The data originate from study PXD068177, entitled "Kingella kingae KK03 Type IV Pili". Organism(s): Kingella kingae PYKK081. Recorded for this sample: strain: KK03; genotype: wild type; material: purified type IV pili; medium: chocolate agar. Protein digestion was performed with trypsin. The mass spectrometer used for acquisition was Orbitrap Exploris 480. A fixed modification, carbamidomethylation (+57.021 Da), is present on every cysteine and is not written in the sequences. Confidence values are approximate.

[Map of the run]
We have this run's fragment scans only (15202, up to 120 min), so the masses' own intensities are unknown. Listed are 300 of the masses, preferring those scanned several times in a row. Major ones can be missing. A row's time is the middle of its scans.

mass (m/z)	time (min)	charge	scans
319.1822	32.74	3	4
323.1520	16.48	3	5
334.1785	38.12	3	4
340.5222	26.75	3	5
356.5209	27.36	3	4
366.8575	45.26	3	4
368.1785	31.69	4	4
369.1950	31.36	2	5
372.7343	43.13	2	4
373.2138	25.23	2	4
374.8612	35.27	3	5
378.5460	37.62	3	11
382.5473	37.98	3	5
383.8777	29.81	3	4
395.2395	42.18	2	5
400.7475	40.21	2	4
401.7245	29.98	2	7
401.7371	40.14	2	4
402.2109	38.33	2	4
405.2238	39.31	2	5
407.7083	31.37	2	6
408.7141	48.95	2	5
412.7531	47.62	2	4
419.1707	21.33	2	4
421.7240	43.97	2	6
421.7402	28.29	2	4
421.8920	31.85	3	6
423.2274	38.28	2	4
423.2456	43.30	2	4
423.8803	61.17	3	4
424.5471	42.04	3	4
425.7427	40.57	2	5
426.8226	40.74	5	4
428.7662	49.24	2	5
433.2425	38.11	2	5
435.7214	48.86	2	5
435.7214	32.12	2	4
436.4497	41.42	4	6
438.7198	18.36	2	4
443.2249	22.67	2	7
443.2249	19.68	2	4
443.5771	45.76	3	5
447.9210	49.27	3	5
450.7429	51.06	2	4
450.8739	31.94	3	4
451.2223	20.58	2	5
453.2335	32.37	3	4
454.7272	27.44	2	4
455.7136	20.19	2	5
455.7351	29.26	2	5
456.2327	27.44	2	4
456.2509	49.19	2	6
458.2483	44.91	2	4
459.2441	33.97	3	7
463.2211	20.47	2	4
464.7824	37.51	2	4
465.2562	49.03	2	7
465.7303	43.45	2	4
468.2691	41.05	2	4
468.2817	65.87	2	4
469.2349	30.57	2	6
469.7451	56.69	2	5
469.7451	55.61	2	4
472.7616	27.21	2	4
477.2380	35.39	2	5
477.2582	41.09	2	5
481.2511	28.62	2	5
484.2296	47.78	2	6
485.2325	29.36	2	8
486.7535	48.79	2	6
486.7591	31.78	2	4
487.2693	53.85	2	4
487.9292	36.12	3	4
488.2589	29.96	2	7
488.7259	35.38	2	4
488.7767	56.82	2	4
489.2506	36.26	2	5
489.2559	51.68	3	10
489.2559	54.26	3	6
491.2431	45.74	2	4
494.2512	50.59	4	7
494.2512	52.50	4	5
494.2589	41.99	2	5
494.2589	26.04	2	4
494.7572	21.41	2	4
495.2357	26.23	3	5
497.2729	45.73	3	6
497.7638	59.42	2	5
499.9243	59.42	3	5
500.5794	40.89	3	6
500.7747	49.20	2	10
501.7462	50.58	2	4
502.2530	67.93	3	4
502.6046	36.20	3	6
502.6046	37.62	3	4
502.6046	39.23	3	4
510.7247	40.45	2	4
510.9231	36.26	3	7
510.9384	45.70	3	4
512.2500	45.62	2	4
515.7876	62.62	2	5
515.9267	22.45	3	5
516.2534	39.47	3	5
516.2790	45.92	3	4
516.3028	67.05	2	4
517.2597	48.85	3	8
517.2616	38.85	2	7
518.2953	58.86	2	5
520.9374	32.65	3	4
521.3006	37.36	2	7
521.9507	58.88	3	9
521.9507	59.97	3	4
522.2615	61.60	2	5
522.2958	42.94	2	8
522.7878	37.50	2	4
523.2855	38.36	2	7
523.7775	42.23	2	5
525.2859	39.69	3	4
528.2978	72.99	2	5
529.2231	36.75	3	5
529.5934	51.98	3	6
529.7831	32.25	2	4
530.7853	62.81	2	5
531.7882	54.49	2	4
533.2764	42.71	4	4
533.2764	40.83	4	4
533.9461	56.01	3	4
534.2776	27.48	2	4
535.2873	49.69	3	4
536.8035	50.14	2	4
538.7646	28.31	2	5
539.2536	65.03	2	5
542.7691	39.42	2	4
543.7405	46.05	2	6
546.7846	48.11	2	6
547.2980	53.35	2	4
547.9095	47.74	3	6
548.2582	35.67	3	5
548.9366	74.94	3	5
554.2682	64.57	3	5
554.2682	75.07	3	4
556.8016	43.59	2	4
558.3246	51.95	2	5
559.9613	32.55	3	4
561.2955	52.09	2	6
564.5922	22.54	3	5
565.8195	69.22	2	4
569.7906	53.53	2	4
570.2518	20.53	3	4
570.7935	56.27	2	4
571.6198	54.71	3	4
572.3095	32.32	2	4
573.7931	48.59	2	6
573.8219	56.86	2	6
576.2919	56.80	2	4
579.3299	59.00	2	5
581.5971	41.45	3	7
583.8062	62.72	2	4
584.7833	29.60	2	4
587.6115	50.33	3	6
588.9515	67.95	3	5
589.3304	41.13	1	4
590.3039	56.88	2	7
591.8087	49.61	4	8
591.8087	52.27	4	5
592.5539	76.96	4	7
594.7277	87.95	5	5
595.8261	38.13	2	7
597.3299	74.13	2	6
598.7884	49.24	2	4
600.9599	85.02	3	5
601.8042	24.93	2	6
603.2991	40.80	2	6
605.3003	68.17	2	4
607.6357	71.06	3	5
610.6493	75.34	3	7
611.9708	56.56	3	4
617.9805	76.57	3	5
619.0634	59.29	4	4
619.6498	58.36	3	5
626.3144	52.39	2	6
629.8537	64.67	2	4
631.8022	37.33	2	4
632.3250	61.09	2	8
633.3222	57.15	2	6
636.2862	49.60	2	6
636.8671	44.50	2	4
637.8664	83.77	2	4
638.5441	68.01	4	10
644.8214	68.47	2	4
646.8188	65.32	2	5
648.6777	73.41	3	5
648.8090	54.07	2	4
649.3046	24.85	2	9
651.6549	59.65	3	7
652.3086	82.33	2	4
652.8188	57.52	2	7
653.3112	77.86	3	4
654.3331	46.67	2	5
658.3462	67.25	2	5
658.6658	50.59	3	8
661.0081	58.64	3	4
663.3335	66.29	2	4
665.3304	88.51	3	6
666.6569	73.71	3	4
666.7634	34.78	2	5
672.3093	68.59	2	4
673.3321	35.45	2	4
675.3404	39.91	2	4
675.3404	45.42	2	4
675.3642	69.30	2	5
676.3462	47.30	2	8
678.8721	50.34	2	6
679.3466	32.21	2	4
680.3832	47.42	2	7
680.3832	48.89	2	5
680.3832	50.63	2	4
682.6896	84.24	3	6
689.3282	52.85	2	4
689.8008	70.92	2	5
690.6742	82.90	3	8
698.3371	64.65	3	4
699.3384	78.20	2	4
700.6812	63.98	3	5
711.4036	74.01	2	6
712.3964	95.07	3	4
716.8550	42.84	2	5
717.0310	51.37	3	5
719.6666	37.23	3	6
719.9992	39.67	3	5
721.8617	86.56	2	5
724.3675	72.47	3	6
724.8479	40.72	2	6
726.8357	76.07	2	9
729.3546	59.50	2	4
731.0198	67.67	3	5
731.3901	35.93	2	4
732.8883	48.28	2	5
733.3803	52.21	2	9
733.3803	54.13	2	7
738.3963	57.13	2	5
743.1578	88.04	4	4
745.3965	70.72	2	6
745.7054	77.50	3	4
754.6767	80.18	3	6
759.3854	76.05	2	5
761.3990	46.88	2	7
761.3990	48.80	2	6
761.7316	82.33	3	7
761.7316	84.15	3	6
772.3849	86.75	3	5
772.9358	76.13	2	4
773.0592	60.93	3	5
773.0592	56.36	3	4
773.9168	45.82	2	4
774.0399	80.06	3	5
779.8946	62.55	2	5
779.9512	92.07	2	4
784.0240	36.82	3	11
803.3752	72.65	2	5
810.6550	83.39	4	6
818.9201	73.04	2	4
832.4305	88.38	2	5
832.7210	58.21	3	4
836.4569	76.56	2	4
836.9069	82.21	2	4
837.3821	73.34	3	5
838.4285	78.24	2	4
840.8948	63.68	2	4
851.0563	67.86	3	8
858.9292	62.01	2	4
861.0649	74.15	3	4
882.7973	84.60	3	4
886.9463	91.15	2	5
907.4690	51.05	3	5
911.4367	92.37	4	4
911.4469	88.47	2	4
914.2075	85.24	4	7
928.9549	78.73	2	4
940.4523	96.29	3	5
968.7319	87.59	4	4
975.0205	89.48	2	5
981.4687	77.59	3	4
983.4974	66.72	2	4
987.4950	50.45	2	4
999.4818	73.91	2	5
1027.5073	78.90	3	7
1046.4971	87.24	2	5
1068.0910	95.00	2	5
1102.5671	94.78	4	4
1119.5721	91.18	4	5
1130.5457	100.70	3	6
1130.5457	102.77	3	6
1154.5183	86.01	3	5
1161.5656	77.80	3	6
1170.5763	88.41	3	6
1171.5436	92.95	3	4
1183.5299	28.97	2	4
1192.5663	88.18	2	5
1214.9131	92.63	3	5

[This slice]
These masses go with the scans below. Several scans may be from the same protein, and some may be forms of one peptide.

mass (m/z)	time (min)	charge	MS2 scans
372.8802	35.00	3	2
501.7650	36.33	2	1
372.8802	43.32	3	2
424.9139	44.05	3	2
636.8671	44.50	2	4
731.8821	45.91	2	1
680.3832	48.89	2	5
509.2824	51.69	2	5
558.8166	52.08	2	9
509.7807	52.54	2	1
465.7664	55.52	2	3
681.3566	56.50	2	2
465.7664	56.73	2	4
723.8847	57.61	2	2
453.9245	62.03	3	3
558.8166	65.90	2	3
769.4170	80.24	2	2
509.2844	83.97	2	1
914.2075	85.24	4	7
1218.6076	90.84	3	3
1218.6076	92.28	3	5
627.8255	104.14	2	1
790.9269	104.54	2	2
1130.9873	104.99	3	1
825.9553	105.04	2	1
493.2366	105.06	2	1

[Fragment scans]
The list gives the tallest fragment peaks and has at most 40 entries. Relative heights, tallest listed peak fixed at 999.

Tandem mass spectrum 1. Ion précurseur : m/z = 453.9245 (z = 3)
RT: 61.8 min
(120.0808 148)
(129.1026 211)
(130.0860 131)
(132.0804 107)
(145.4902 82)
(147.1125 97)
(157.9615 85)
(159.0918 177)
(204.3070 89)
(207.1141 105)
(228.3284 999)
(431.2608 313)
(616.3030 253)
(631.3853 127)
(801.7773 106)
Sequence: SRVSEGLSLAGGVK
Probability: 0.90
Other contenders: none in contention
From: PilA1 (pilA1, B6SE73)
Peak identities: 147.1125 y1, 431.2608 y5, 631.3853 y7, 616.3030 b6, 129.1026 y1-18, 130.0860 y1-17, 207.1141 b4-17^2

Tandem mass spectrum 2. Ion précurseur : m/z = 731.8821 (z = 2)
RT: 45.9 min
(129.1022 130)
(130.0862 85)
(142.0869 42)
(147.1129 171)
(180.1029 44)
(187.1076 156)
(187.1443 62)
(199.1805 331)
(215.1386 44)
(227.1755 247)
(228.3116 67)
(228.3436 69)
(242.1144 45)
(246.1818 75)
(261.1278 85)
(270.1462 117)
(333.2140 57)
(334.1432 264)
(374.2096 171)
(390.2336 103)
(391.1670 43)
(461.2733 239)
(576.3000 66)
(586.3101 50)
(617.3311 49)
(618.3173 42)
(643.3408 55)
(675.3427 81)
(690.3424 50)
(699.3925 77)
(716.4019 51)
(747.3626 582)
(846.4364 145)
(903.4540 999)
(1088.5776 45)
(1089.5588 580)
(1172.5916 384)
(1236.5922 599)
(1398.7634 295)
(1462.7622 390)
Sequence: TLVM[Oxidation]VGVGNDAGSVK
Probability: 0.99
Other contenders: none in contention
From: a variant or close relative of PilA1 (pilA1, B6SE73)
Peak identities: 147.1129 y1, 246.1818 y2, 333.2140 y3, 390.2336 y4, 461.2733 y5, 576.3000 y6, 690.3424 y7, 747.3626 y8, 846.4364 y9, 903.4540 y10, 215.1386 b2, 617.3311 b6, 716.4019 b7, 129.1022 y1-18, 130.0862 y1-17, 187.1443 a2, 1462.7622 prec

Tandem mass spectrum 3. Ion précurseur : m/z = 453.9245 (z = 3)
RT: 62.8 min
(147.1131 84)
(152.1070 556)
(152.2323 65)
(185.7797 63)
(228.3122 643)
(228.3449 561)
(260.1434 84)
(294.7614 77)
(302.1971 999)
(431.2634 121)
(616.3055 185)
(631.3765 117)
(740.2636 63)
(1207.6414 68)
Same precursor as scan 1. Shared peaks include scan 1's b6, y1, y5 and y7.
Sequence: SRVSEGLSLAGGVK
Probability: 0.90
Other contenders: none in contention
From: PilA1 (pilA1, B6SE73)
Peak identities: 147.1131 y1, 152.1070 y3^2, 431.2634 y5, 631.3765 y7, 616.3055 b6

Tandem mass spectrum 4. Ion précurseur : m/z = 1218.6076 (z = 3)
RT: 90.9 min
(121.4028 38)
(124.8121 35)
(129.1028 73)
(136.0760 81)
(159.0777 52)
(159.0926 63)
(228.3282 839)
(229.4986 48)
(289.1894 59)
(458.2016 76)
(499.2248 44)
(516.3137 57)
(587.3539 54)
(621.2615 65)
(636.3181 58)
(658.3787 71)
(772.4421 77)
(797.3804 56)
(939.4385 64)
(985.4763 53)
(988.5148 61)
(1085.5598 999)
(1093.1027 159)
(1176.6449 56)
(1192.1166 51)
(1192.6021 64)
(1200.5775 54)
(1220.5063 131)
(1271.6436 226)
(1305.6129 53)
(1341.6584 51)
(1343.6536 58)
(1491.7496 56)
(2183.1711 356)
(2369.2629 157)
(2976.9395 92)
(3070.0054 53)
Sequence: VSEGLSLAGGVKSALTEYYASNNAWPTDNAAAGVAAK
Probability: 0.60
Other contenders: anything else, probability 0.40
From: PilA1 (pilA1, B6SE73), if the peptide is right
Peak identities: 289.1894 y3, 516.3137 y6, 587.3539 y7, 658.3787 y8, 772.4421 y9, 988.5148 y11, 1085.5598 y12, 1271.6436 y13, 636.3181 y13^2, 129.1028 y1-18, 136.0760 imm. Y, 159.0926 imm. W

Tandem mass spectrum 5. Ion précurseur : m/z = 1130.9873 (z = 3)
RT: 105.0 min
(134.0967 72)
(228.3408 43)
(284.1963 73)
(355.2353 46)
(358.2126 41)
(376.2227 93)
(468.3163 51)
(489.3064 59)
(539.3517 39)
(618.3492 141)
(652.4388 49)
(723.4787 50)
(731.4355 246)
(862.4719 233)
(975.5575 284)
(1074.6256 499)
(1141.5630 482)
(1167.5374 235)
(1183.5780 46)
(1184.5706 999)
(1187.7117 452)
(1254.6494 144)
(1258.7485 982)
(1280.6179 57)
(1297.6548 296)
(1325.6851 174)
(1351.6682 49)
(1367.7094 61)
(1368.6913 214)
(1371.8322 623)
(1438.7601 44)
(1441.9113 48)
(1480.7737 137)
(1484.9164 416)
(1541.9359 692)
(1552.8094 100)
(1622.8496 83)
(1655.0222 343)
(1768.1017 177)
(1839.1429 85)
Sequence: GFTLIELMIVIAIIGILAAIALPAYQDYTKR
Probability: 0.60
Other contenders: anything else, probability 0.40
From: PilA1 (pilA1, B6SE73), if the peptide is right
Peak identities: 1141.5630 y9, 1254.6494 y10, 1325.6851 y11, 1438.7601 y12

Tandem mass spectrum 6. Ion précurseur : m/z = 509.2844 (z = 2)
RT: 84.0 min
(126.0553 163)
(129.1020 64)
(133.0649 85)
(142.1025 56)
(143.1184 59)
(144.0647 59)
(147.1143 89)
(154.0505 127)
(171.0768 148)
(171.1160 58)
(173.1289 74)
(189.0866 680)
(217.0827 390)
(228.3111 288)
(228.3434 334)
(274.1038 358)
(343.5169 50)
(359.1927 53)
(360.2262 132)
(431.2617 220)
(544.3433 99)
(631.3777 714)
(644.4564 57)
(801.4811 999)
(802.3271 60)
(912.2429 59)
Against scan 1, the neutral mass is about 342.20 Da lighter. Shared peaks include that scan's y1, y5 and y7. Moved by the same mass: that scan's b6 to 274.1038 (b3 here).
Sequence: SEGLSLAGGVK
Probability: 0.99
Other contenders: none in contention
From: PilA1 (pilA1, B6SE73)
Peak identities: 147.1143 y1, 360.2262 y4, 431.2617 y5, 544.3433 y6, 631.3777 y7, 801.4811 y9, 217.0827 b2, 274.1038 b3, 129.1020 y1-18, 189.0866 a2

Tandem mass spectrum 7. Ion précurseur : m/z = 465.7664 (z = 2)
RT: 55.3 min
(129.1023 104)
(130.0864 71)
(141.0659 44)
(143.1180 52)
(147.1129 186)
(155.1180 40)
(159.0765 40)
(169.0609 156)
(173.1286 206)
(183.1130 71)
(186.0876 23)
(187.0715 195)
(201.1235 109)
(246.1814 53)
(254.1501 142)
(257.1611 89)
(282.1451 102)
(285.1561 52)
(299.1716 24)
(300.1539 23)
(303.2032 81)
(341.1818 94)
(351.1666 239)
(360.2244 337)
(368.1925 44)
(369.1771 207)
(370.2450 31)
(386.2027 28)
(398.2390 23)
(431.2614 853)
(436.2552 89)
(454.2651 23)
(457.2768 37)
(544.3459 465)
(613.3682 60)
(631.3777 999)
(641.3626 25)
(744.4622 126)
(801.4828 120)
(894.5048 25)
Against scan 6, this peptide measures about 87.04 Da lighter. The peaks in common include scan 6's y1, y4, y5, y6, y7 and y9. Shifted by that mass: scan 6's b3 to 187.0715 (b2 here).
Sequence: EGLSLAGGVK
Probability: 0.99
Other contenders: none in contention
From: PilA1 (pilA1, B6SE73)
Peak identities: 147.1129 y1, 246.1814 y2, 303.2032 y3, 360.2244 y4, 431.2614 y5, 544.3459 y6, 631.3777 y7, 744.4622 y8, 801.4828 y9, 187.0715 b2, 300.1539 b3, 129.1023 y1-18, 130.0864 y1-17, 613.3682 y7-18, 169.0609 b2-18, 282.1451 b3-18, 369.1771 b4-18, 159.0765 a2, 173.1286 internal LS-28, 183.1130 internal LS-18, 186.0876 internal AGG, 201.1235 internal LS, 285.1561 internal AGGV, 299.1716 internal LAGG

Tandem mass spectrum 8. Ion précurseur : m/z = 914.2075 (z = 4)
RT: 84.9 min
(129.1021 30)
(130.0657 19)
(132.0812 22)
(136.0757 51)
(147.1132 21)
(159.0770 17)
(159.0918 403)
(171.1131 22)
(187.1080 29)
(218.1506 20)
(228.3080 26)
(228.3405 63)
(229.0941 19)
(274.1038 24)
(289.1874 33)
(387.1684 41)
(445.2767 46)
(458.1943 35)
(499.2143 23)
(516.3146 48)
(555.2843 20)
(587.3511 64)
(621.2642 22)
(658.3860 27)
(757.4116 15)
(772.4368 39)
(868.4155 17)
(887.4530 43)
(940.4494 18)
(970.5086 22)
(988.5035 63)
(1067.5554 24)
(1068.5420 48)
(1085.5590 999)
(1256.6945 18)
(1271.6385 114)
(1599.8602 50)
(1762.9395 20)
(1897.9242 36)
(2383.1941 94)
Sequence: VSEGLSLAGGVKSALTEYYASNNAWPTDNAAAGVAAK
Probability: 0.99
Other contenders: none in contention
From: PilA1 (pilA1, B6SE73)
Peak identities: 147.1132 y1, 218.1506 y2, 289.1874 y3, 445.2767 y5, 516.3146 y6, 587.3511 y7, 658.3860 y8, 772.4368 y9, 887.4530 y10, 988.5035 y11, 1085.5590 y12, 1271.6385 y13, 187.1080 b2, 757.4116 b8, 970.5086 b11, 1256.6945 b14, 1599.8602 b17, 1762.9395 b18, 2383.1941 b24, 129.1021 y1-18, 1067.5554 y12-18, 1068.5420 y12-17, 555.2843 b6-18, 159.0770 internal SA, 171.1131 internal GL, 229.0941 internal NN, 274.1038 internal SEG, 499.2143 internal PTDNA, 136.0757 imm. Y, 159.0918 imm. W

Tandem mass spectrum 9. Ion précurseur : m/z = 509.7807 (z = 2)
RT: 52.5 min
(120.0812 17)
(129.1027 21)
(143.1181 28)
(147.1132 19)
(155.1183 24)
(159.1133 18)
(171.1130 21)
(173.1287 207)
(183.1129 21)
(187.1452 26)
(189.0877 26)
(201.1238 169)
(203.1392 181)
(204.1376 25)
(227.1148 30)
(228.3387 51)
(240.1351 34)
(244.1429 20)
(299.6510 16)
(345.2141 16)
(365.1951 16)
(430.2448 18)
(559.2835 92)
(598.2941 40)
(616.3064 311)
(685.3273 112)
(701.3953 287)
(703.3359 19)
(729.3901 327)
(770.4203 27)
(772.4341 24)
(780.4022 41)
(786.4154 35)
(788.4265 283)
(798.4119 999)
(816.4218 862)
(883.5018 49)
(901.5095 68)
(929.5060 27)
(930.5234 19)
Sequence: SRVSEGLSLA
Probability: 0.99
Other contenders: none in contention
From: PilA1 (pilA1, B6SE73)
Peak identities: 203.1392 y2, 244.1429 b2, 430.2448 b4, 559.2835 b5, 616.3064 b6, 729.3901 b7, 365.1951 b7^2, 816.4218 b8, 929.5060 b9, 227.1148 b2-17, 598.2941 b6-18, 299.6510 b6-18^2, 798.4119 b8-18, 701.3953 a7, 788.4265 a8, 901.5095 a9, 143.1181 internal GL-28, 171.1130 internal GL, 173.1287 internal LS-28, 183.1129 internal LS-18, 201.1238 internal LS

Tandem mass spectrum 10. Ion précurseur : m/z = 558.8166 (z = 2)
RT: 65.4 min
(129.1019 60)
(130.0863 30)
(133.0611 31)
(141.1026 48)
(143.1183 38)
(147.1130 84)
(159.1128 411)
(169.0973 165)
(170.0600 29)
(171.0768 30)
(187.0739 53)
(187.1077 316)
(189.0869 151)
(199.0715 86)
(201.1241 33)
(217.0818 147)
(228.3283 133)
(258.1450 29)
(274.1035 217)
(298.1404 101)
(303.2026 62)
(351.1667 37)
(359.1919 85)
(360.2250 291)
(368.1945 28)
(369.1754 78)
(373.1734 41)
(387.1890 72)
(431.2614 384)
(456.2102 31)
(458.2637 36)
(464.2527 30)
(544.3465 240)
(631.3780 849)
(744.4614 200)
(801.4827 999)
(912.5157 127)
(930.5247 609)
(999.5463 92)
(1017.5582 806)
Relative to scan 6, the neutral mass is about 99.06 Da heavier. The peaks in common include scan 6's y1, y4, y5, y6, y7 and y9. Shifted by that mass: scan 6's b3 to 373.1734 (b4 here).
Sequence: VSEGLSLAGGVK
Probability: 0.99
Other contenders: none in contention
From: PilA1 (pilA1, B6SE73)
Peak identities: 147.1130 y1, 303.2026 y3, 360.2250 y4, 431.2614 y5, 544.3465 y6, 631.3780 y7, 744.4614 y8, 801.4827 y9, 930.5247 y10, 1017.5582 y11, 187.1077 b2, 373.1734 b4, 129.1019 y1-18, 130.0863 y1-17, 912.5157 y10-18, 999.5463 y11-18, 169.0973 b2-18, 298.1404 b3-18, 159.1128 a2, 189.0869 internal SE-28, 199.0715 internal SE-18, 201.1241 internal LS, 217.0818 internal SE, 258.1450 internal GLS, 274.1035 internal SEG, 387.1890 internal SEGL

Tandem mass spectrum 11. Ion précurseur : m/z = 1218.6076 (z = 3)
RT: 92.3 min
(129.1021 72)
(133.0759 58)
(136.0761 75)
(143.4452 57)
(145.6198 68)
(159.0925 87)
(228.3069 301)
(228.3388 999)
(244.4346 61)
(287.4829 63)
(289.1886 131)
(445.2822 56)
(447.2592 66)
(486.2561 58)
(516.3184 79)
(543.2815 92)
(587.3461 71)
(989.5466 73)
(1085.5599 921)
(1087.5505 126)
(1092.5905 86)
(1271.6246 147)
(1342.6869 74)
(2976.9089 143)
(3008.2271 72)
The same neutral mass as scan 8, at another charge, but 7 min later. The peaks in common include scan 8's y3, y5, y6, y7, y12 and y13.
Sequence: VSEGLSLAGGVKSALTEYYASNNAWPTDNAAAGVAAK
Probability: 0.60
Other contenders: anything else, probability 0.40
From: PilA1 (pilA1, B6SE73), if the peptide is right
Peak identities: 289.1886 y3, 445.2822 y5, 516.3184 y6, 587.3461 y7, 1085.5599 y12, 543.2815 y12^2, 1271.6246 y13, 1342.6869 y14, 486.2561 b5, 129.1021 y1-18, 136.0761 imm. Y, 159.0925 imm. W

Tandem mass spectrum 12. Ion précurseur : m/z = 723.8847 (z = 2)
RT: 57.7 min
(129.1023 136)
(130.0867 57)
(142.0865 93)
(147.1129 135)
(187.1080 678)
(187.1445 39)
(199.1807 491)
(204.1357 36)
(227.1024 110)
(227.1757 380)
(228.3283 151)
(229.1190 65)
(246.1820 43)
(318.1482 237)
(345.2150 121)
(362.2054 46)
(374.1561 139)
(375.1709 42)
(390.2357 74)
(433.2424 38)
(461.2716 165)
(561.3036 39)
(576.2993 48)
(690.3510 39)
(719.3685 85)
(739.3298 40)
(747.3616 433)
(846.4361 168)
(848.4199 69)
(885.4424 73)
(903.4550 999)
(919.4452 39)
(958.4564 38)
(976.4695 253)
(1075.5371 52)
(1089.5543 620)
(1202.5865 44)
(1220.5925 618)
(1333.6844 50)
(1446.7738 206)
Relative to scan 2, this peptide measures about 15.99 Da lighter. Shared peaks include scan 2's y2, y4, y5, y6, y7, y8, y9 and y10.
Sequence: TLVMVGVGNDAGSVK
Probability: 0.99
Other contenders: none in contention
From: a variant or close relative of PilA1 (pilA1, B6SE73)
Peak identities: 147.1129 y1, 246.1820 y2, 390.2357 y4, 461.2716 y5, 576.2993 y6, 690.3510 y7, 747.3616 y8, 846.4361 y9, 903.4550 y10, 129.1023 y1-18, 130.0867 y1-17, 885.4424 y10-18, 187.1445 a2, 1446.7738 prec

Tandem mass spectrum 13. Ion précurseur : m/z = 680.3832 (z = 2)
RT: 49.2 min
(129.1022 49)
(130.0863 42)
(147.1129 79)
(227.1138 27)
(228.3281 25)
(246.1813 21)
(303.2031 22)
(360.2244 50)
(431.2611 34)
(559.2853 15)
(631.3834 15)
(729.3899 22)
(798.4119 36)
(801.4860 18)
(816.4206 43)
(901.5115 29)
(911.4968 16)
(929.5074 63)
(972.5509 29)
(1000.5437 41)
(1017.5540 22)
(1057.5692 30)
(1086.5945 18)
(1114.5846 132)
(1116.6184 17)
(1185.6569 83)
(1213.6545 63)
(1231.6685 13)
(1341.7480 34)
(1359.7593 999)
The same neutral mass as scan 1, in a different charge state, but 13 min earlier. Shared peaks include scan 1's y1, y5 and y7.
Sequence: SRVSEGLSLAGGVK
Probability: 0.99
Other contenders: none in contention
From: PilA1 (pilA1, B6SE73)
Peak identities: 147.1129 y1, 246.1813 y2, 303.2031 y3, 360.2244 y4, 431.2611 y5, 631.3834 y7, 801.4860 y9, 1017.5540 y11, 1116.6184 y12, 559.2853 b5, 729.3899 b7, 816.4206 b8, 929.5074 b9, 1000.5437 b10, 1057.5692 b11, 1114.5846 b12, 1213.6545 b13, 129.1022 y1-18, 130.0863 y1-17, 227.1138 b2-17, 798.4119 b8-18, 911.4968 b9-18, 901.5115 a9, 972.5509 a10, 1086.5945 a12, 1185.6569 a13, 1359.7593 prec

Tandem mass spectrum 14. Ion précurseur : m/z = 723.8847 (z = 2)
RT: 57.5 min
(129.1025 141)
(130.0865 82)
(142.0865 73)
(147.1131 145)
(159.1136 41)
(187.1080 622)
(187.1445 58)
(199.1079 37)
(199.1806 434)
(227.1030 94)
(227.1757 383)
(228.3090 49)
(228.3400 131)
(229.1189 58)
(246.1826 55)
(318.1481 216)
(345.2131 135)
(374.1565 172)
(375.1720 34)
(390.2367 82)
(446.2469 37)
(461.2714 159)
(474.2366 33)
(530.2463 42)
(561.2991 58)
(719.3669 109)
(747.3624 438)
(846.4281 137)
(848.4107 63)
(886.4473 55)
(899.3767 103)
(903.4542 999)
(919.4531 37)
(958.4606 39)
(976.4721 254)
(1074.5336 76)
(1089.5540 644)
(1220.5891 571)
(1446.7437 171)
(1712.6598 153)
Same precursor as scan 12 and at about the same time. Recurring here: that scan's y1, y2, y4, y5, y8, y9 and y10.
Sequence: TLVMVGVGNDAGSVK
Probability: 0.99
Other contenders: none in contention
From: a variant or close relative of PilA1 (pilA1, B6SE73)
Peak identities: 147.1131 y1, 246.1826 y2, 390.2367 y4, 461.2714 y5, 747.3624 y8, 846.4281 y9, 903.4542 y10, 129.1025 y1-18, 130.0865 y1-17, 187.1445 a2

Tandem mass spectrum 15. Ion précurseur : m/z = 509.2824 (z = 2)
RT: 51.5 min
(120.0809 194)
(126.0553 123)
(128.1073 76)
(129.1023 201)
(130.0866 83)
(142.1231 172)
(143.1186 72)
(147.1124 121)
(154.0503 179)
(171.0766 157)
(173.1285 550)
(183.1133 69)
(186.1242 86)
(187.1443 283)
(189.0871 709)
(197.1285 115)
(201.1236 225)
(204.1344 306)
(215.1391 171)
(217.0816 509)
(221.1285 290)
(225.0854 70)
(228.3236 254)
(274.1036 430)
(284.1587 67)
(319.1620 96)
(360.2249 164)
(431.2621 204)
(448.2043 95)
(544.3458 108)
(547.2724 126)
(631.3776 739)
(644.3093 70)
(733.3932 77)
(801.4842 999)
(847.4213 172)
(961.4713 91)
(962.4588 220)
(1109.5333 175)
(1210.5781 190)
The same precursor as scan 6, but 32 min earlier. Shared peaks include scan 6's b2, b3, y1, y4, y5, y6, y7 and y9.
Sequence: SEGLSLAGGVK
Probability: 0.98
Other contenders: none in contention
From: PilA1 (pilA1, B6SE73)
Peak identities: 147.1124 y1, 360.2249 y4, 431.2621 y5, 544.3458 y6, 631.3776 y7, 801.4842 y9, 217.0816 b2, 274.1036 b3, 129.1023 y1-18, 130.0866 y1-17, 189.0871 a2, 173.1285 internal LS-28, 183.1133 internal LS-18, 201.1236 internal LS

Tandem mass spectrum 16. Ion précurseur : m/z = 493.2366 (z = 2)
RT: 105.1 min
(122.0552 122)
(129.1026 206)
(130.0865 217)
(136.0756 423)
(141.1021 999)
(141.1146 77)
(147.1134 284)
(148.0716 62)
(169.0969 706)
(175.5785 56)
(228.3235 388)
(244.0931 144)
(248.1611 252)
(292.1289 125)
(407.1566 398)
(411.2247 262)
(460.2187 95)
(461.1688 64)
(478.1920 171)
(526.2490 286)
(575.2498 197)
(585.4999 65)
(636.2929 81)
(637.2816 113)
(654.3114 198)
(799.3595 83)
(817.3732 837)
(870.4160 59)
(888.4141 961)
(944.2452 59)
Sequence: PAYQDYTK
Probability: 0.99
Other contenders: none in contention
From: PilA1 (pilA1, B6SE73)
Peak identities: 147.1134 y1, 248.1611 y2, 411.2247 y3, 526.2490 y4, 654.3114 y5, 817.3732 y6, 888.4141 y7, 169.0969 b2, 460.2187 b4, 575.2498 b5, 129.1026 y1-18, 130.0865 y1-17, 636.2929 y5-18, 637.2816 y5-17, 799.3595 y6-18, 141.1021 a2, 244.0931 internal QD, 292.1289 internal YQ, 407.1566 internal YQD, 478.1920 internal AYQD, 136.0756 imm. Y

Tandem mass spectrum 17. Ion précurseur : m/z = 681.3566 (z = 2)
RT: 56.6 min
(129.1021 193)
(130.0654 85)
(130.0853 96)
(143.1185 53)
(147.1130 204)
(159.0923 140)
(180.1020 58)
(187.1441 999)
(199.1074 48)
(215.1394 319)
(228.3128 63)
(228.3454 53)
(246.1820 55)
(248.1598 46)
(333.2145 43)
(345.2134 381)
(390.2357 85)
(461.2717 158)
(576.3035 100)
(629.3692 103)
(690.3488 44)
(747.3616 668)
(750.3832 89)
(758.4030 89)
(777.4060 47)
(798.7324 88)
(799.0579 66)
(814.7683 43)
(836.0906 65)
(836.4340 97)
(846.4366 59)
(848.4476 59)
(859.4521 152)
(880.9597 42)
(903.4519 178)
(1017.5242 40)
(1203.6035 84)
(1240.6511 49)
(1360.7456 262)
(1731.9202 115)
Compared with scan 2, the neutral mass is about 101.05 Da lighter. Shared peaks include scan 2's y3, y4, y5, y6, y7, y8, y9 and y10.
Sequence: LVM[Oxidation]VGVGNDAGSVK
Probability: 0.99
Other contenders: none in contention
From: a variant or close relative of PilA1 (pilA1, B6SE73)
Peak identities: 147.1130 y1, 246.1820 y2, 333.2145 y3, 390.2357 y4, 461.2717 y5, 576.3035 y6, 690.3488 y7, 747.3616 y8, 846.4366 y9, 903.4519 y10, 129.1021 y1-18, 130.0853 y1-17

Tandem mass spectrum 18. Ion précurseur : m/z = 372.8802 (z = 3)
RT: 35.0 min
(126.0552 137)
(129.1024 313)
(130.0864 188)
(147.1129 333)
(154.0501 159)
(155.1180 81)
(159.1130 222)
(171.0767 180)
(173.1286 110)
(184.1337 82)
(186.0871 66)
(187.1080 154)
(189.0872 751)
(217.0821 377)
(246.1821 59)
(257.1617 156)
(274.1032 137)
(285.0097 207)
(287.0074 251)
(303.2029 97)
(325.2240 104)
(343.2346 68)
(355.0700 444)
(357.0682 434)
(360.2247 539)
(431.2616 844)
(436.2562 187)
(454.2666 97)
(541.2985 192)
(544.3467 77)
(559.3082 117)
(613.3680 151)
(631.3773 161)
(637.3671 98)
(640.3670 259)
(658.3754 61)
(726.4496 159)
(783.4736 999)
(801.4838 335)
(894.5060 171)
The same neutral mass as scan 10, in a different charge state, but 30 min earlier. The peaks in common include scan 10's b2, y1, y3, y4, y5, y6, y7 and y9.
Sequence: VSEGLSLAGGVK
Probability: 0.99
Other contenders: none in contention
From: PilA1 (pilA1, B6SE73)
Peak identities: 147.1129 y1, 246.1821 y2, 303.2029 y3, 360.2247 y4, 431.2616 y5, 544.3467 y6, 631.3773 y7, 801.4838 y9, 187.1080 b2, 129.1024 y1-18, 130.0864 y1-17, 613.3680 y7-18, 726.4496 y8-18, 783.4736 y9-18, 159.1130 a2, 186.0871 internal AGG, 189.0872 internal SE-28, 217.0821 internal SE, 274.1032 internal SEG

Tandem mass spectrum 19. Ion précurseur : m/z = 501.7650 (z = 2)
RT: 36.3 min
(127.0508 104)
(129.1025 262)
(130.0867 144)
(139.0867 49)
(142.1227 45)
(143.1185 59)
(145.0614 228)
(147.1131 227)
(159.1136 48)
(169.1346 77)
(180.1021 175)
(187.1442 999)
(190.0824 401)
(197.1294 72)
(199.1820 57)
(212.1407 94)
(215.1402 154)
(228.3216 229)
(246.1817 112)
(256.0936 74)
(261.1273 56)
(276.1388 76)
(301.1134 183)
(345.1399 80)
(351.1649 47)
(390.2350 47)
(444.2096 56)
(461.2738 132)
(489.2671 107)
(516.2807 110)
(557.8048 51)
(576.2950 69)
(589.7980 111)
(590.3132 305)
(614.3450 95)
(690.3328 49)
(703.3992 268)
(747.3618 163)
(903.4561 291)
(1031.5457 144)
Relative to scan 12, the neutral mass is about 444.24 Da lighter. Recurring here: that scan's y1, y2, y4, y5, y6, y8 and y10.
Sequence: VGVGNDAGSVK
Probability: 0.99
Other contenders: none in contention
From: a variant or close relative of PilA1 (pilA1, B6SE73)
Peak identities: 147.1131 y1, 246.1817 y2, 390.2350 y4, 461.2738 y5, 576.2950 y6, 690.3328 y7, 747.3618 y8, 903.4561 y10, 130.0867 y1-17, 139.0867 b2-18, 129.1025 a2, 301.1134 internal NDA

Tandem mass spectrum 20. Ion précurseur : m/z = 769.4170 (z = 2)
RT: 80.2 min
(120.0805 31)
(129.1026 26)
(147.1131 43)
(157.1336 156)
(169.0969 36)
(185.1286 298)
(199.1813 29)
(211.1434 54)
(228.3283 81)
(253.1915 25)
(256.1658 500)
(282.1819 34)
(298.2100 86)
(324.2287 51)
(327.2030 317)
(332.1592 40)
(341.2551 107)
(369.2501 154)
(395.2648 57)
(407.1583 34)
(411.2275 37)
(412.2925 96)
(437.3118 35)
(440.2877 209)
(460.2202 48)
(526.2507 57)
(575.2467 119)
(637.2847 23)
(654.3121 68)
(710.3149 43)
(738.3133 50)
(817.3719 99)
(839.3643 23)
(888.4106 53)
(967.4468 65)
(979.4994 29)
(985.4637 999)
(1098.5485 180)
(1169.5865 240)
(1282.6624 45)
Relative to scan 16, the neutral mass is about 552.36 Da heavier. The peaks in common include that scan's y1, y3, y4, y5, y6 and y7.
Sequence: LAAIALPAYQDYTK
Probability: 0.99
Other contenders: none in contention
From: PilA1 (pilA1, B6SE73)
Peak identities: 147.1131 y1, 411.2275 y3, 526.2507 y4, 654.3121 y5, 817.3719 y6, 888.4106 y7, 985.4637 y8, 1098.5485 y9, 1169.5865 y10, 1282.6624 y11, 185.1286 b2, 256.1658 b3, 369.2501 b4, 440.2877 b5, 129.1026 y1-18, 637.2847 y5-17, 967.4468 y8-18, 157.1336 a2, 341.2551 a4, 412.2925 a5, 169.0969 internal PA, 211.1434 internal LP, 282.1819 internal ALP, 327.2030 internal AAIA, 332.1592 internal PAY, 395.2648 internal IALP, 407.1583 internal YQD, 460.2202 internal PAYQ, 575.2467 internal PAYQD, 738.3133 internal PAYQDY

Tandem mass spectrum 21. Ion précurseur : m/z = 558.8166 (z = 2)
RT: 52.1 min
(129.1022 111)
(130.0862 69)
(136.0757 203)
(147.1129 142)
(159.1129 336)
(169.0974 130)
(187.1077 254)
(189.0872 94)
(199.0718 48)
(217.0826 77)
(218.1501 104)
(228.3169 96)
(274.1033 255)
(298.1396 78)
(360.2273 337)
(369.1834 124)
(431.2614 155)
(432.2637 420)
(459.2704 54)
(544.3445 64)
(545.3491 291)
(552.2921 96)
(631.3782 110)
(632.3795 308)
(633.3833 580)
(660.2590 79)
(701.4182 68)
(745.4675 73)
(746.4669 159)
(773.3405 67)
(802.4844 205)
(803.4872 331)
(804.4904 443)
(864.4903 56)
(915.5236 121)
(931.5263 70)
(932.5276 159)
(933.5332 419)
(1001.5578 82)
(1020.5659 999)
Same precursor as scan 10, but 13 min earlier. The peaks in common include that scan's b2, y1, y4, y5, y6 and y7.
Sequence: VSEGLSLAGGVK
Probability: 0.99
Other contenders: none in contention
From: PilA1 (pilA1, B6SE73)
Peak identities: 147.1129 y1, 360.2273 y4, 431.2614 y5, 544.3445 y6, 631.3782 y7, 187.1077 b2, 129.1022 y1-18, 130.0862 y1-17, 169.0974 b2-18, 298.1396 b3-18, 159.1129 a2, 274.1033 internal SEG

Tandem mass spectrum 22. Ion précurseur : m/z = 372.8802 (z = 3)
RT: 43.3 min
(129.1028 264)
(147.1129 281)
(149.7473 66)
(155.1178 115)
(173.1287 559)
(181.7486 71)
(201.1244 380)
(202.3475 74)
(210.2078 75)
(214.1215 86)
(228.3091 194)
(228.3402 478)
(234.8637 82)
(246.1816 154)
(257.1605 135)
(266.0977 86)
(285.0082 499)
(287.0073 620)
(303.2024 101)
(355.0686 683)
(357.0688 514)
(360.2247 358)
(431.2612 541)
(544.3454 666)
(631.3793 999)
Same precursor as scan 18, but 8 min later. Shared peaks include that scan's y1, y2, y3, y4, y5, y6 and y7.
Sequence: VSEGLSLAGGVK
Probability: 0.99
Other contenders: none in contention
From: PilA1 (pilA1, B6SE73)
Peak identities: 147.1129 y1, 246.1816 y2, 303.2024 y3, 360.2247 y4, 431.2612 y5, 544.3454 y6, 631.3793 y7, 129.1028 y1-18

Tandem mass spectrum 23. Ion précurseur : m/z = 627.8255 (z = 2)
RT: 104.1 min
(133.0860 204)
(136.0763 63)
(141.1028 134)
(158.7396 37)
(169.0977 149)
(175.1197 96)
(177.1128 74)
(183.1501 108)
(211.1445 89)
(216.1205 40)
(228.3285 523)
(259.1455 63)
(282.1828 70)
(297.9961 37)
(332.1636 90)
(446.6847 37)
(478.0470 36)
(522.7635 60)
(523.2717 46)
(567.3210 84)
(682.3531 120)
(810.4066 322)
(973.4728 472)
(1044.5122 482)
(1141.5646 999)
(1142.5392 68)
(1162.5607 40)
Sequence: LPAYQDYTKR
Probability: 0.99
Other contenders: none in contention
From: PilA1 (pilA1, B6SE73)
Peak identities: 175.1197 y1, 567.3210 y4, 682.3531 y5, 810.4066 y6, 973.4728 y7, 1044.5122 y8, 522.7635 y8^2, 1141.5646 y9, 211.1445 b2, 282.1828 b3, 183.1501 a2, 141.1028 internal PA-28, 169.0977 internal PA, 332.1636 internal PAY, 136.0763 imm. Y

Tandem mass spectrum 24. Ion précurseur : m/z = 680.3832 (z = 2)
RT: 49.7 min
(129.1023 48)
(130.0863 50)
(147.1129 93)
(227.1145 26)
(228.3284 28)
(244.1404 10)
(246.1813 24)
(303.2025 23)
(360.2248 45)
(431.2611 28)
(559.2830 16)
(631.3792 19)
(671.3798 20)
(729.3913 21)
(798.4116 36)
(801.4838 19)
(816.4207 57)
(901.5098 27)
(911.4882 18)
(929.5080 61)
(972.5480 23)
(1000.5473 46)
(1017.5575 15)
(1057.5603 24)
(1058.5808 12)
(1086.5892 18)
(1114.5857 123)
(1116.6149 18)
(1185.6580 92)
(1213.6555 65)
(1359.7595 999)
Same precursor as scan 13. The peaks in common include scan 13's y1, y2, y3, y4, y5, y7, y9 and y11.
Sequence: SRVSEGLSLAGGVK
Probability: 0.99
Other contenders: none in contention
From: PilA1 (pilA1, B6SE73)
Peak identities: 147.1129 y1, 246.1813 y2, 303.2025 y3, 360.2248 y4, 431.2611 y5, 631.3792 y7, 801.4838 y9, 1017.5575 y11, 244.1404 b2, 559.2830 b5, 729.3913 b7, 816.4207 b8, 929.5080 b9, 1000.5473 b10, 1057.5603 b11, 1114.5857 b12, 1213.6555 b13, 129.1023 y1-18, 130.0863 y1-17, 227.1145 b2-17, 798.4116 b8-18, 911.4882 b9-18, 901.5098 a9, 972.5480 a10, 1086.5892 a12, 1185.6580 a13, 671.3798 prec-18^2, 1359.7595 prec

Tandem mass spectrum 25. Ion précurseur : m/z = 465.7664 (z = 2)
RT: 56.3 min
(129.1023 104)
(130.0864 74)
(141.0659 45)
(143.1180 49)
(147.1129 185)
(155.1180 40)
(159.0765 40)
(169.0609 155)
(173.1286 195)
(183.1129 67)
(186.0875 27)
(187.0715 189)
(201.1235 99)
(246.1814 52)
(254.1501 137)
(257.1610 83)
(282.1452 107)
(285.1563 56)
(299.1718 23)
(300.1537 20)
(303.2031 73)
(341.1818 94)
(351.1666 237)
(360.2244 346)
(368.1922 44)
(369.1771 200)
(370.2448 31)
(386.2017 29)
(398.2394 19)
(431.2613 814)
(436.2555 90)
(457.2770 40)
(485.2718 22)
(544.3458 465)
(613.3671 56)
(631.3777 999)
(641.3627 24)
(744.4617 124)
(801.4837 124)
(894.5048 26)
Same precursor as scan 7. The peaks in common include that scan's y2, y3, y4, y5, y6, y7, y8 and y9.
Sequence: EGLSLAGGVK
Probability: 0.99
Other contenders: none in contention
From: PilA1 (pilA1, B6SE73)
Peak identities: 147.1129 y1, 246.1814 y2, 303.2031 y3, 360.2244 y4, 431.2613 y5, 544.3458 y6, 631.3777 y7, 744.4617 y8, 801.4837 y9, 187.0715 b2, 300.1537 b3, 129.1023 y1-18, 130.0864 y1-17, 613.3671 y7-18, 169.0609 b2-18, 282.1452 b3-18, 369.1771 b4-18, 159.0765 a2, 173.1286 internal LS-28, 183.1129 internal LS-18, 186.0875 internal AGG, 201.1235 internal LS, 285.1563 internal AGGV, 299.1718 internal LAGG

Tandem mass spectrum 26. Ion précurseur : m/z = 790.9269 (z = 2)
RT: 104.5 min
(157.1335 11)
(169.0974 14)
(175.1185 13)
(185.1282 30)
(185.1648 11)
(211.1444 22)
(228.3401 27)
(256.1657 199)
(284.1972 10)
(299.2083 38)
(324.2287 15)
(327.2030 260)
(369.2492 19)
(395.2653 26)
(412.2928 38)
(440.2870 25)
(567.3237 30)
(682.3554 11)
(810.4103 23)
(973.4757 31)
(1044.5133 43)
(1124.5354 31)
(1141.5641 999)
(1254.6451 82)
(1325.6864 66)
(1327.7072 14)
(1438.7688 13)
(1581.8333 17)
Compared with scan 23, this peptide measures about 326.20 Da heavier. Shared peaks include scan 23's y1, y4, y5, y6, y7, y8 and y9.
Sequence: AAIALPAYQDYTKR
Probability: 0.99
Other contenders: none in contention
From: PilA1 (pilA1, B6SE73)
Peak identities: 175.1185 y1, 567.3237 y4, 682.3554 y5, 810.4103 y6, 973.4757 y7, 1044.5133 y8, 1141.5641 y9, 1254.6451 y10, 1325.6864 y11, 1438.7688 y12, 256.1657 b3, 327.2030 b4, 440.2870 b5, 1124.5354 y9-17, 299.2083 a4, 412.2928 a5, 157.1335 internal AI-28, 169.0974 internal PA, 185.1282 internal AI, 211.1444 internal LP, 369.2492 internal AIAL, 395.2653 internal IALP

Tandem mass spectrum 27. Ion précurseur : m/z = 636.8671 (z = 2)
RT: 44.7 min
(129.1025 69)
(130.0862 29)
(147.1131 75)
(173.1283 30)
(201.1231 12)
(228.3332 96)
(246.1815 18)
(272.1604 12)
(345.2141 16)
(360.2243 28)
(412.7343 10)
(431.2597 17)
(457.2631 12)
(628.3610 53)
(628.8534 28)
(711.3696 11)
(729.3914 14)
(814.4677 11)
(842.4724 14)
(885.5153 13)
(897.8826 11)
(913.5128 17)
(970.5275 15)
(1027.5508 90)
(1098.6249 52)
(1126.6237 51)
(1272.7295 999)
Relative to scan 13, the neutral mass is about 87.03 Da lighter. Recurring here: that scan's y1, y2, y4 and y5. Shifted by that mass: scan 13's b8 to 729.3914 (b7 here), b9 to 842.4724 (b8 here), b10 to 913.5128 (b9 here), b11 to 970.5275 (b10 here), b12 to 1027.5508 (b11 here).
Sequence: RVSEGLSLAGGVK
Probability: 0.99
Other contenders: none in contention
From: PilA1 (pilA1, B6SE73)
Peak identities: 147.1131 y1, 246.1815 y2, 360.2243 y4, 431.2597 y5, 729.3914 b7, 842.4724 b8, 913.5128 b9, 457.2631 b9^2, 970.5275 b10, 1027.5508 b11, 1126.6237 b12, 129.1025 y1-18, 130.0862 y1-17, 1098.6249 y12-18, 412.7343 b8-18^2, 885.5153 a9, 628.3610 prec-17^2, 1272.7295 prec, 272.1604 internal SLA

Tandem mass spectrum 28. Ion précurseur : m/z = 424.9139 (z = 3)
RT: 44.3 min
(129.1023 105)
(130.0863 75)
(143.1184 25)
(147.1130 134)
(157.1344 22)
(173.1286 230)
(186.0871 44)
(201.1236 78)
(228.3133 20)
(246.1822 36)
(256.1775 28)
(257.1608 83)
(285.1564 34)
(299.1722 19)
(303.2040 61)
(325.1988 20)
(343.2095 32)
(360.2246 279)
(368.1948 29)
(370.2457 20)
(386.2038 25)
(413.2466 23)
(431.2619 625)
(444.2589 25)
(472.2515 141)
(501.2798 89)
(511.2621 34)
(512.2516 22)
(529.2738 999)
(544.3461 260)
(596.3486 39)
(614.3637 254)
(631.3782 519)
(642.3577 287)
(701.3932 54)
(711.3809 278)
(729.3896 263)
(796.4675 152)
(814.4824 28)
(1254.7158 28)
Same neutral mass as scan 27, at another charge and at about the same time. Shared peaks include scan 27's b7, y1, y2, y4 and y5.
Sequence: RVSEGLSLAGGVK
Probability: 0.99
Other contenders: none in contention
From: PilA1 (pilA1, B6SE73)
Peak identities: 147.1130 y1, 246.1822 y2, 303.2040 y3, 360.2246 y4, 431.2619 y5, 544.3461 y6, 631.3782 y7, 256.1775 b2, 343.2095 b3, 472.2515 b4, 529.2738 b5, 642.3577 b6, 729.3896 b7, 129.1023 y1-18, 130.0863 y1-17, 325.1988 b3-18, 511.2621 b5-18, 512.2516 b5-17, 711.3809 b7-18, 444.2589 a4, 501.2798 a5, 614.3637 a6, 701.3932 a7, 173.1286 internal LS-28, 186.0871 internal AGG, 201.1236 internal LS, 285.1564 internal AGGV, 299.1722 internal LAGG

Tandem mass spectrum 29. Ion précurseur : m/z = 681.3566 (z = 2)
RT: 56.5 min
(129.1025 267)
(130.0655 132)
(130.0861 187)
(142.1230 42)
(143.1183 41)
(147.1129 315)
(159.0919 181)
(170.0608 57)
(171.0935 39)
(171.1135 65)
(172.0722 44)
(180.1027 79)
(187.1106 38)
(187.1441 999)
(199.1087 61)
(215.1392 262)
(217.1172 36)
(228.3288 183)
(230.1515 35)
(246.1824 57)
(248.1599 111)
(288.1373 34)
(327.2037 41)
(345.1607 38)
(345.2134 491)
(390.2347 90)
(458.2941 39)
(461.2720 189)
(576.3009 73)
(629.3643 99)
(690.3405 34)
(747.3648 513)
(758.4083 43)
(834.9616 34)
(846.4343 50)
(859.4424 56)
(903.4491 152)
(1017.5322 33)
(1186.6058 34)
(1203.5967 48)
Same precursor as scan 17 and at about the same time. Recurring here: that scan's y2, y4, y5, y6, y7, y8, y9 and y10.
Sequence: LVM[Oxidation]VGVGNDAGSVK
Probability: 0.99
Other contenders: none in contention
From: a variant or close relative of PilA1 (pilA1, B6SE73)
Peak identities: 147.1129 y1, 246.1824 y2, 390.2347 y4, 461.2720 y5, 576.3009 y6, 690.3405 y7, 747.3648 y8, 846.4343 y9, 903.4491 y10, 129.1025 y1-18, 130.0861 y1-17

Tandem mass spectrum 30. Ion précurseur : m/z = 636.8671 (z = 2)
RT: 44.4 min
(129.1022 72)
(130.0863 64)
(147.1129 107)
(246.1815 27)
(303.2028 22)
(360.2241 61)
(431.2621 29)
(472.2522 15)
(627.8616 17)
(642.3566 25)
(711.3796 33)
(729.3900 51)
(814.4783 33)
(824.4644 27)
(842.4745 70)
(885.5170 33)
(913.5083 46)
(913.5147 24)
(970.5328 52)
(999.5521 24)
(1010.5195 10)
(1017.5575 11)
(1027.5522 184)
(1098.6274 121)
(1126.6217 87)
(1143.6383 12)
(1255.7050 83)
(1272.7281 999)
The same precursor as scan 27 and at about the same time. Recurring here: scan 27's b9, b10, b11, b12, y1, y2, y4 and y5.
Sequence: RVSEGLSLAGGVK
Probability: 0.99
Other contenders: none in contention
From: PilA1 (pilA1, B6SE73)
Peak identities: 147.1129 y1, 246.1815 y2, 303.2028 y3, 360.2241 y4, 431.2621 y5, 1017.5575 y11, 472.2522 b4, 642.3566 b6, 729.3900 b7, 842.4745 b8, 913.5083 b9, 970.5328 b10, 1027.5522 b11, 1126.6217 b12, 129.1022 y1-18, 130.0863 y1-17, 999.5521 y11-18, 711.3796 b7-18, 824.4644 b8-18, 1010.5195 b11-17, 814.4783 a8, 885.5170 a9, 1098.6274 a12, 627.8616 prec-18^2, 1272.7281 prec

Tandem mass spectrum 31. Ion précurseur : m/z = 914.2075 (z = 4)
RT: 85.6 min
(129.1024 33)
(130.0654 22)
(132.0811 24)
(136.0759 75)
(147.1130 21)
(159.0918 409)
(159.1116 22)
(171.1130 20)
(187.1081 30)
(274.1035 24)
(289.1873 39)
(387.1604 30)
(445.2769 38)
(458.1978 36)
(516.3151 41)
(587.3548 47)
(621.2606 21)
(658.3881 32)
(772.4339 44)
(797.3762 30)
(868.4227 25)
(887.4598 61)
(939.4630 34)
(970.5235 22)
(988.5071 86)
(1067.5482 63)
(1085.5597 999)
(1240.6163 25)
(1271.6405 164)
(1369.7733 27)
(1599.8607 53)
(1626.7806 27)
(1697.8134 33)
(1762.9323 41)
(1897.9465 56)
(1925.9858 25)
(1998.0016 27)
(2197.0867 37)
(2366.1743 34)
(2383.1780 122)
Same precursor as scan 8. Shared peaks include scan 8's y6, y7, y8, y9, y10, y11, y12 and y13.
Sequence: VSEGLSLAGGVKSALTEYYASNNAWPTDNAAAGVAAK
Probability: 0.90
Other contenders: none in contention
From: PilA1 (pilA1, B6SE73)
Peak identities: 147.1130 y1, 289.1873 y3, 445.2769 y5, 516.3151 y6, 587.3548 y7, 658.3881 y8, 772.4339 y9, 887.4598 y10, 988.5071 y11, 1085.5597 y12, 1271.6405 y13, 187.1081 b2, 970.5235 b11, 1369.7733 b15, 1599.8607 b17, 1762.9323 b18, 1925.9858 b19, 2383.1780 b24, 129.1024 y1-18, 1067.5482 y12-18, 2366.1743 b24-17, 159.1116 a2, 171.1130 internal GL, 274.1035 internal SEG, 387.1604 internal ASNN, 136.0759 imm. Y, 159.0918 imm. W

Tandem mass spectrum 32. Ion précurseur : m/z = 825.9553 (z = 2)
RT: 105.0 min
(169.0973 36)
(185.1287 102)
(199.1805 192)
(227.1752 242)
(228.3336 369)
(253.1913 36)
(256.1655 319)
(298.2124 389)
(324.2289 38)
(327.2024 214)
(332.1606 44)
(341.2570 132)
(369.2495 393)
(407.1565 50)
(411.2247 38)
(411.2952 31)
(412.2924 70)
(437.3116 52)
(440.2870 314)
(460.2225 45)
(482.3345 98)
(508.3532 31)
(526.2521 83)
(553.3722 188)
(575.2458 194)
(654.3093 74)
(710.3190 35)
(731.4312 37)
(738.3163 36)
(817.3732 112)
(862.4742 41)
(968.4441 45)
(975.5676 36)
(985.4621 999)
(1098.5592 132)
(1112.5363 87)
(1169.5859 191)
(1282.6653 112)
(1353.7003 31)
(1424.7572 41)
Relative to scan 20, this peptide measures about 113.08 Da heavier. Shared peaks include scan 20's y3, y4, y5, y6, y8, y10 and y11. Shifted by that mass: scan 20's b2 to 298.2124 (b3 here), b3 to 369.2495 (b4 here), b4 to 482.3345 (b5 here), b5 to 553.3722 (b6 here).
Sequence: ILAAIALPAYQDYTK
Probability: 0.99
Other contenders: none in contention
From: PilA1 (pilA1, B6SE73)
Peak identities: 411.2247 y3, 526.2521 y4, 654.3093 y5, 817.3732 y6, 985.4621 y8, 1169.5859 y10, 1282.6653 y11, 1353.7003 y12, 227.1752 b2, 298.2124 b3, 369.2495 b4, 482.3345 b5, 553.3722 b6, 968.4441 y8-17, 199.1805 a2, 341.2570 a4, 169.0973 internal PA, 185.1287 internal LA, 256.1655 internal LAA, 327.2024 internal AAIA, 332.1606 internal PAY, 407.1565 internal YQD, 460.2225 internal PAYQ, 575.2458 internal PAYQD

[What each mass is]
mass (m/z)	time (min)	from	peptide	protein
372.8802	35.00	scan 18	VSEGLSLAGGVK	pilA1
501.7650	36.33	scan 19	VGVGNDAGSVK	a variant or close relative of pilA1
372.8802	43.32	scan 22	VSEGLSLAGGVK	pilA1
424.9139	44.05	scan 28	RVSEGLSLAGGVK	pilA1
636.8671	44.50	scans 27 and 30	RVSEGLSLAGGVK	pilA1
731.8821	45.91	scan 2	TLVM[Oxidation]VGVGNDAGSVK	a variant or close relative of pilA1
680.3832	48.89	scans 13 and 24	SRVSEGLSLAGGVK	pilA1
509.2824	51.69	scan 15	SEGLSLAGGVK	pilA1
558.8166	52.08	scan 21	VSEGLSLAGGVK	pilA1
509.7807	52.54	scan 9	SRVSEGLSLA	pilA1
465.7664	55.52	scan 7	EGLSLAGGVK	pilA1
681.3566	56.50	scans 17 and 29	LVM[Oxidation]VGVGNDAGSVK	a variant or close relative of pilA1
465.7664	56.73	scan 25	EGLSLAGGVK	pilA1
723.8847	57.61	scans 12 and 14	TLVMVGVGNDAGSVK	a variant or close relative of pilA1
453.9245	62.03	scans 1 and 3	SRVSEGLSLAGGVK	pilA1
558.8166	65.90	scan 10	VSEGLSLAGGVK	pilA1
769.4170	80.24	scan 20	LAAIALPAYQDYTK	pilA1
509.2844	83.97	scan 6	SEGLSLAGGVK	pilA1
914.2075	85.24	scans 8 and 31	VSEGLSLAGGVKSALTEYYASNNAWPTDNAAAGVAAK	pilA1
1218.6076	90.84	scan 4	VSEGLSLAGGVKSALTEYYASNNAWPTDNAAAGVAAK (uncertain)	pilA1, if the peptide is right
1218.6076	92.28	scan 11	VSEGLSLAGGVKSALTEYYASNNAWPTDNAAAGVAAK (uncertain)	pilA1, if the peptide is right
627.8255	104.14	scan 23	LPAYQDYTKR	pilA1
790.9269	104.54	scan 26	AAIALPAYQDYTKR	pilA1
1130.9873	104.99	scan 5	GFTLIELMIVIAIIGILAAIALPAYQDYTKR (uncertain)	pilA1, if the peptide is right
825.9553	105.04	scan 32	ILAAIALPAYQDYTK	pilA1
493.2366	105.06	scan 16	PAYQDYTK	pilA1

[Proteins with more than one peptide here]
- Scans 1, 2, 3, 6, 7, 8, 9, 10, 12, 13, 14, 15, 16, 17, 18, 19, 20, 21, 22, 23, 24, 25, 26, 27, 28, 29, 30, 31 and 32: 15 peptides of PilA1 (pilA1, B6SE73) or of its close relatives. Scans 4, 5 and 11 may belong here too.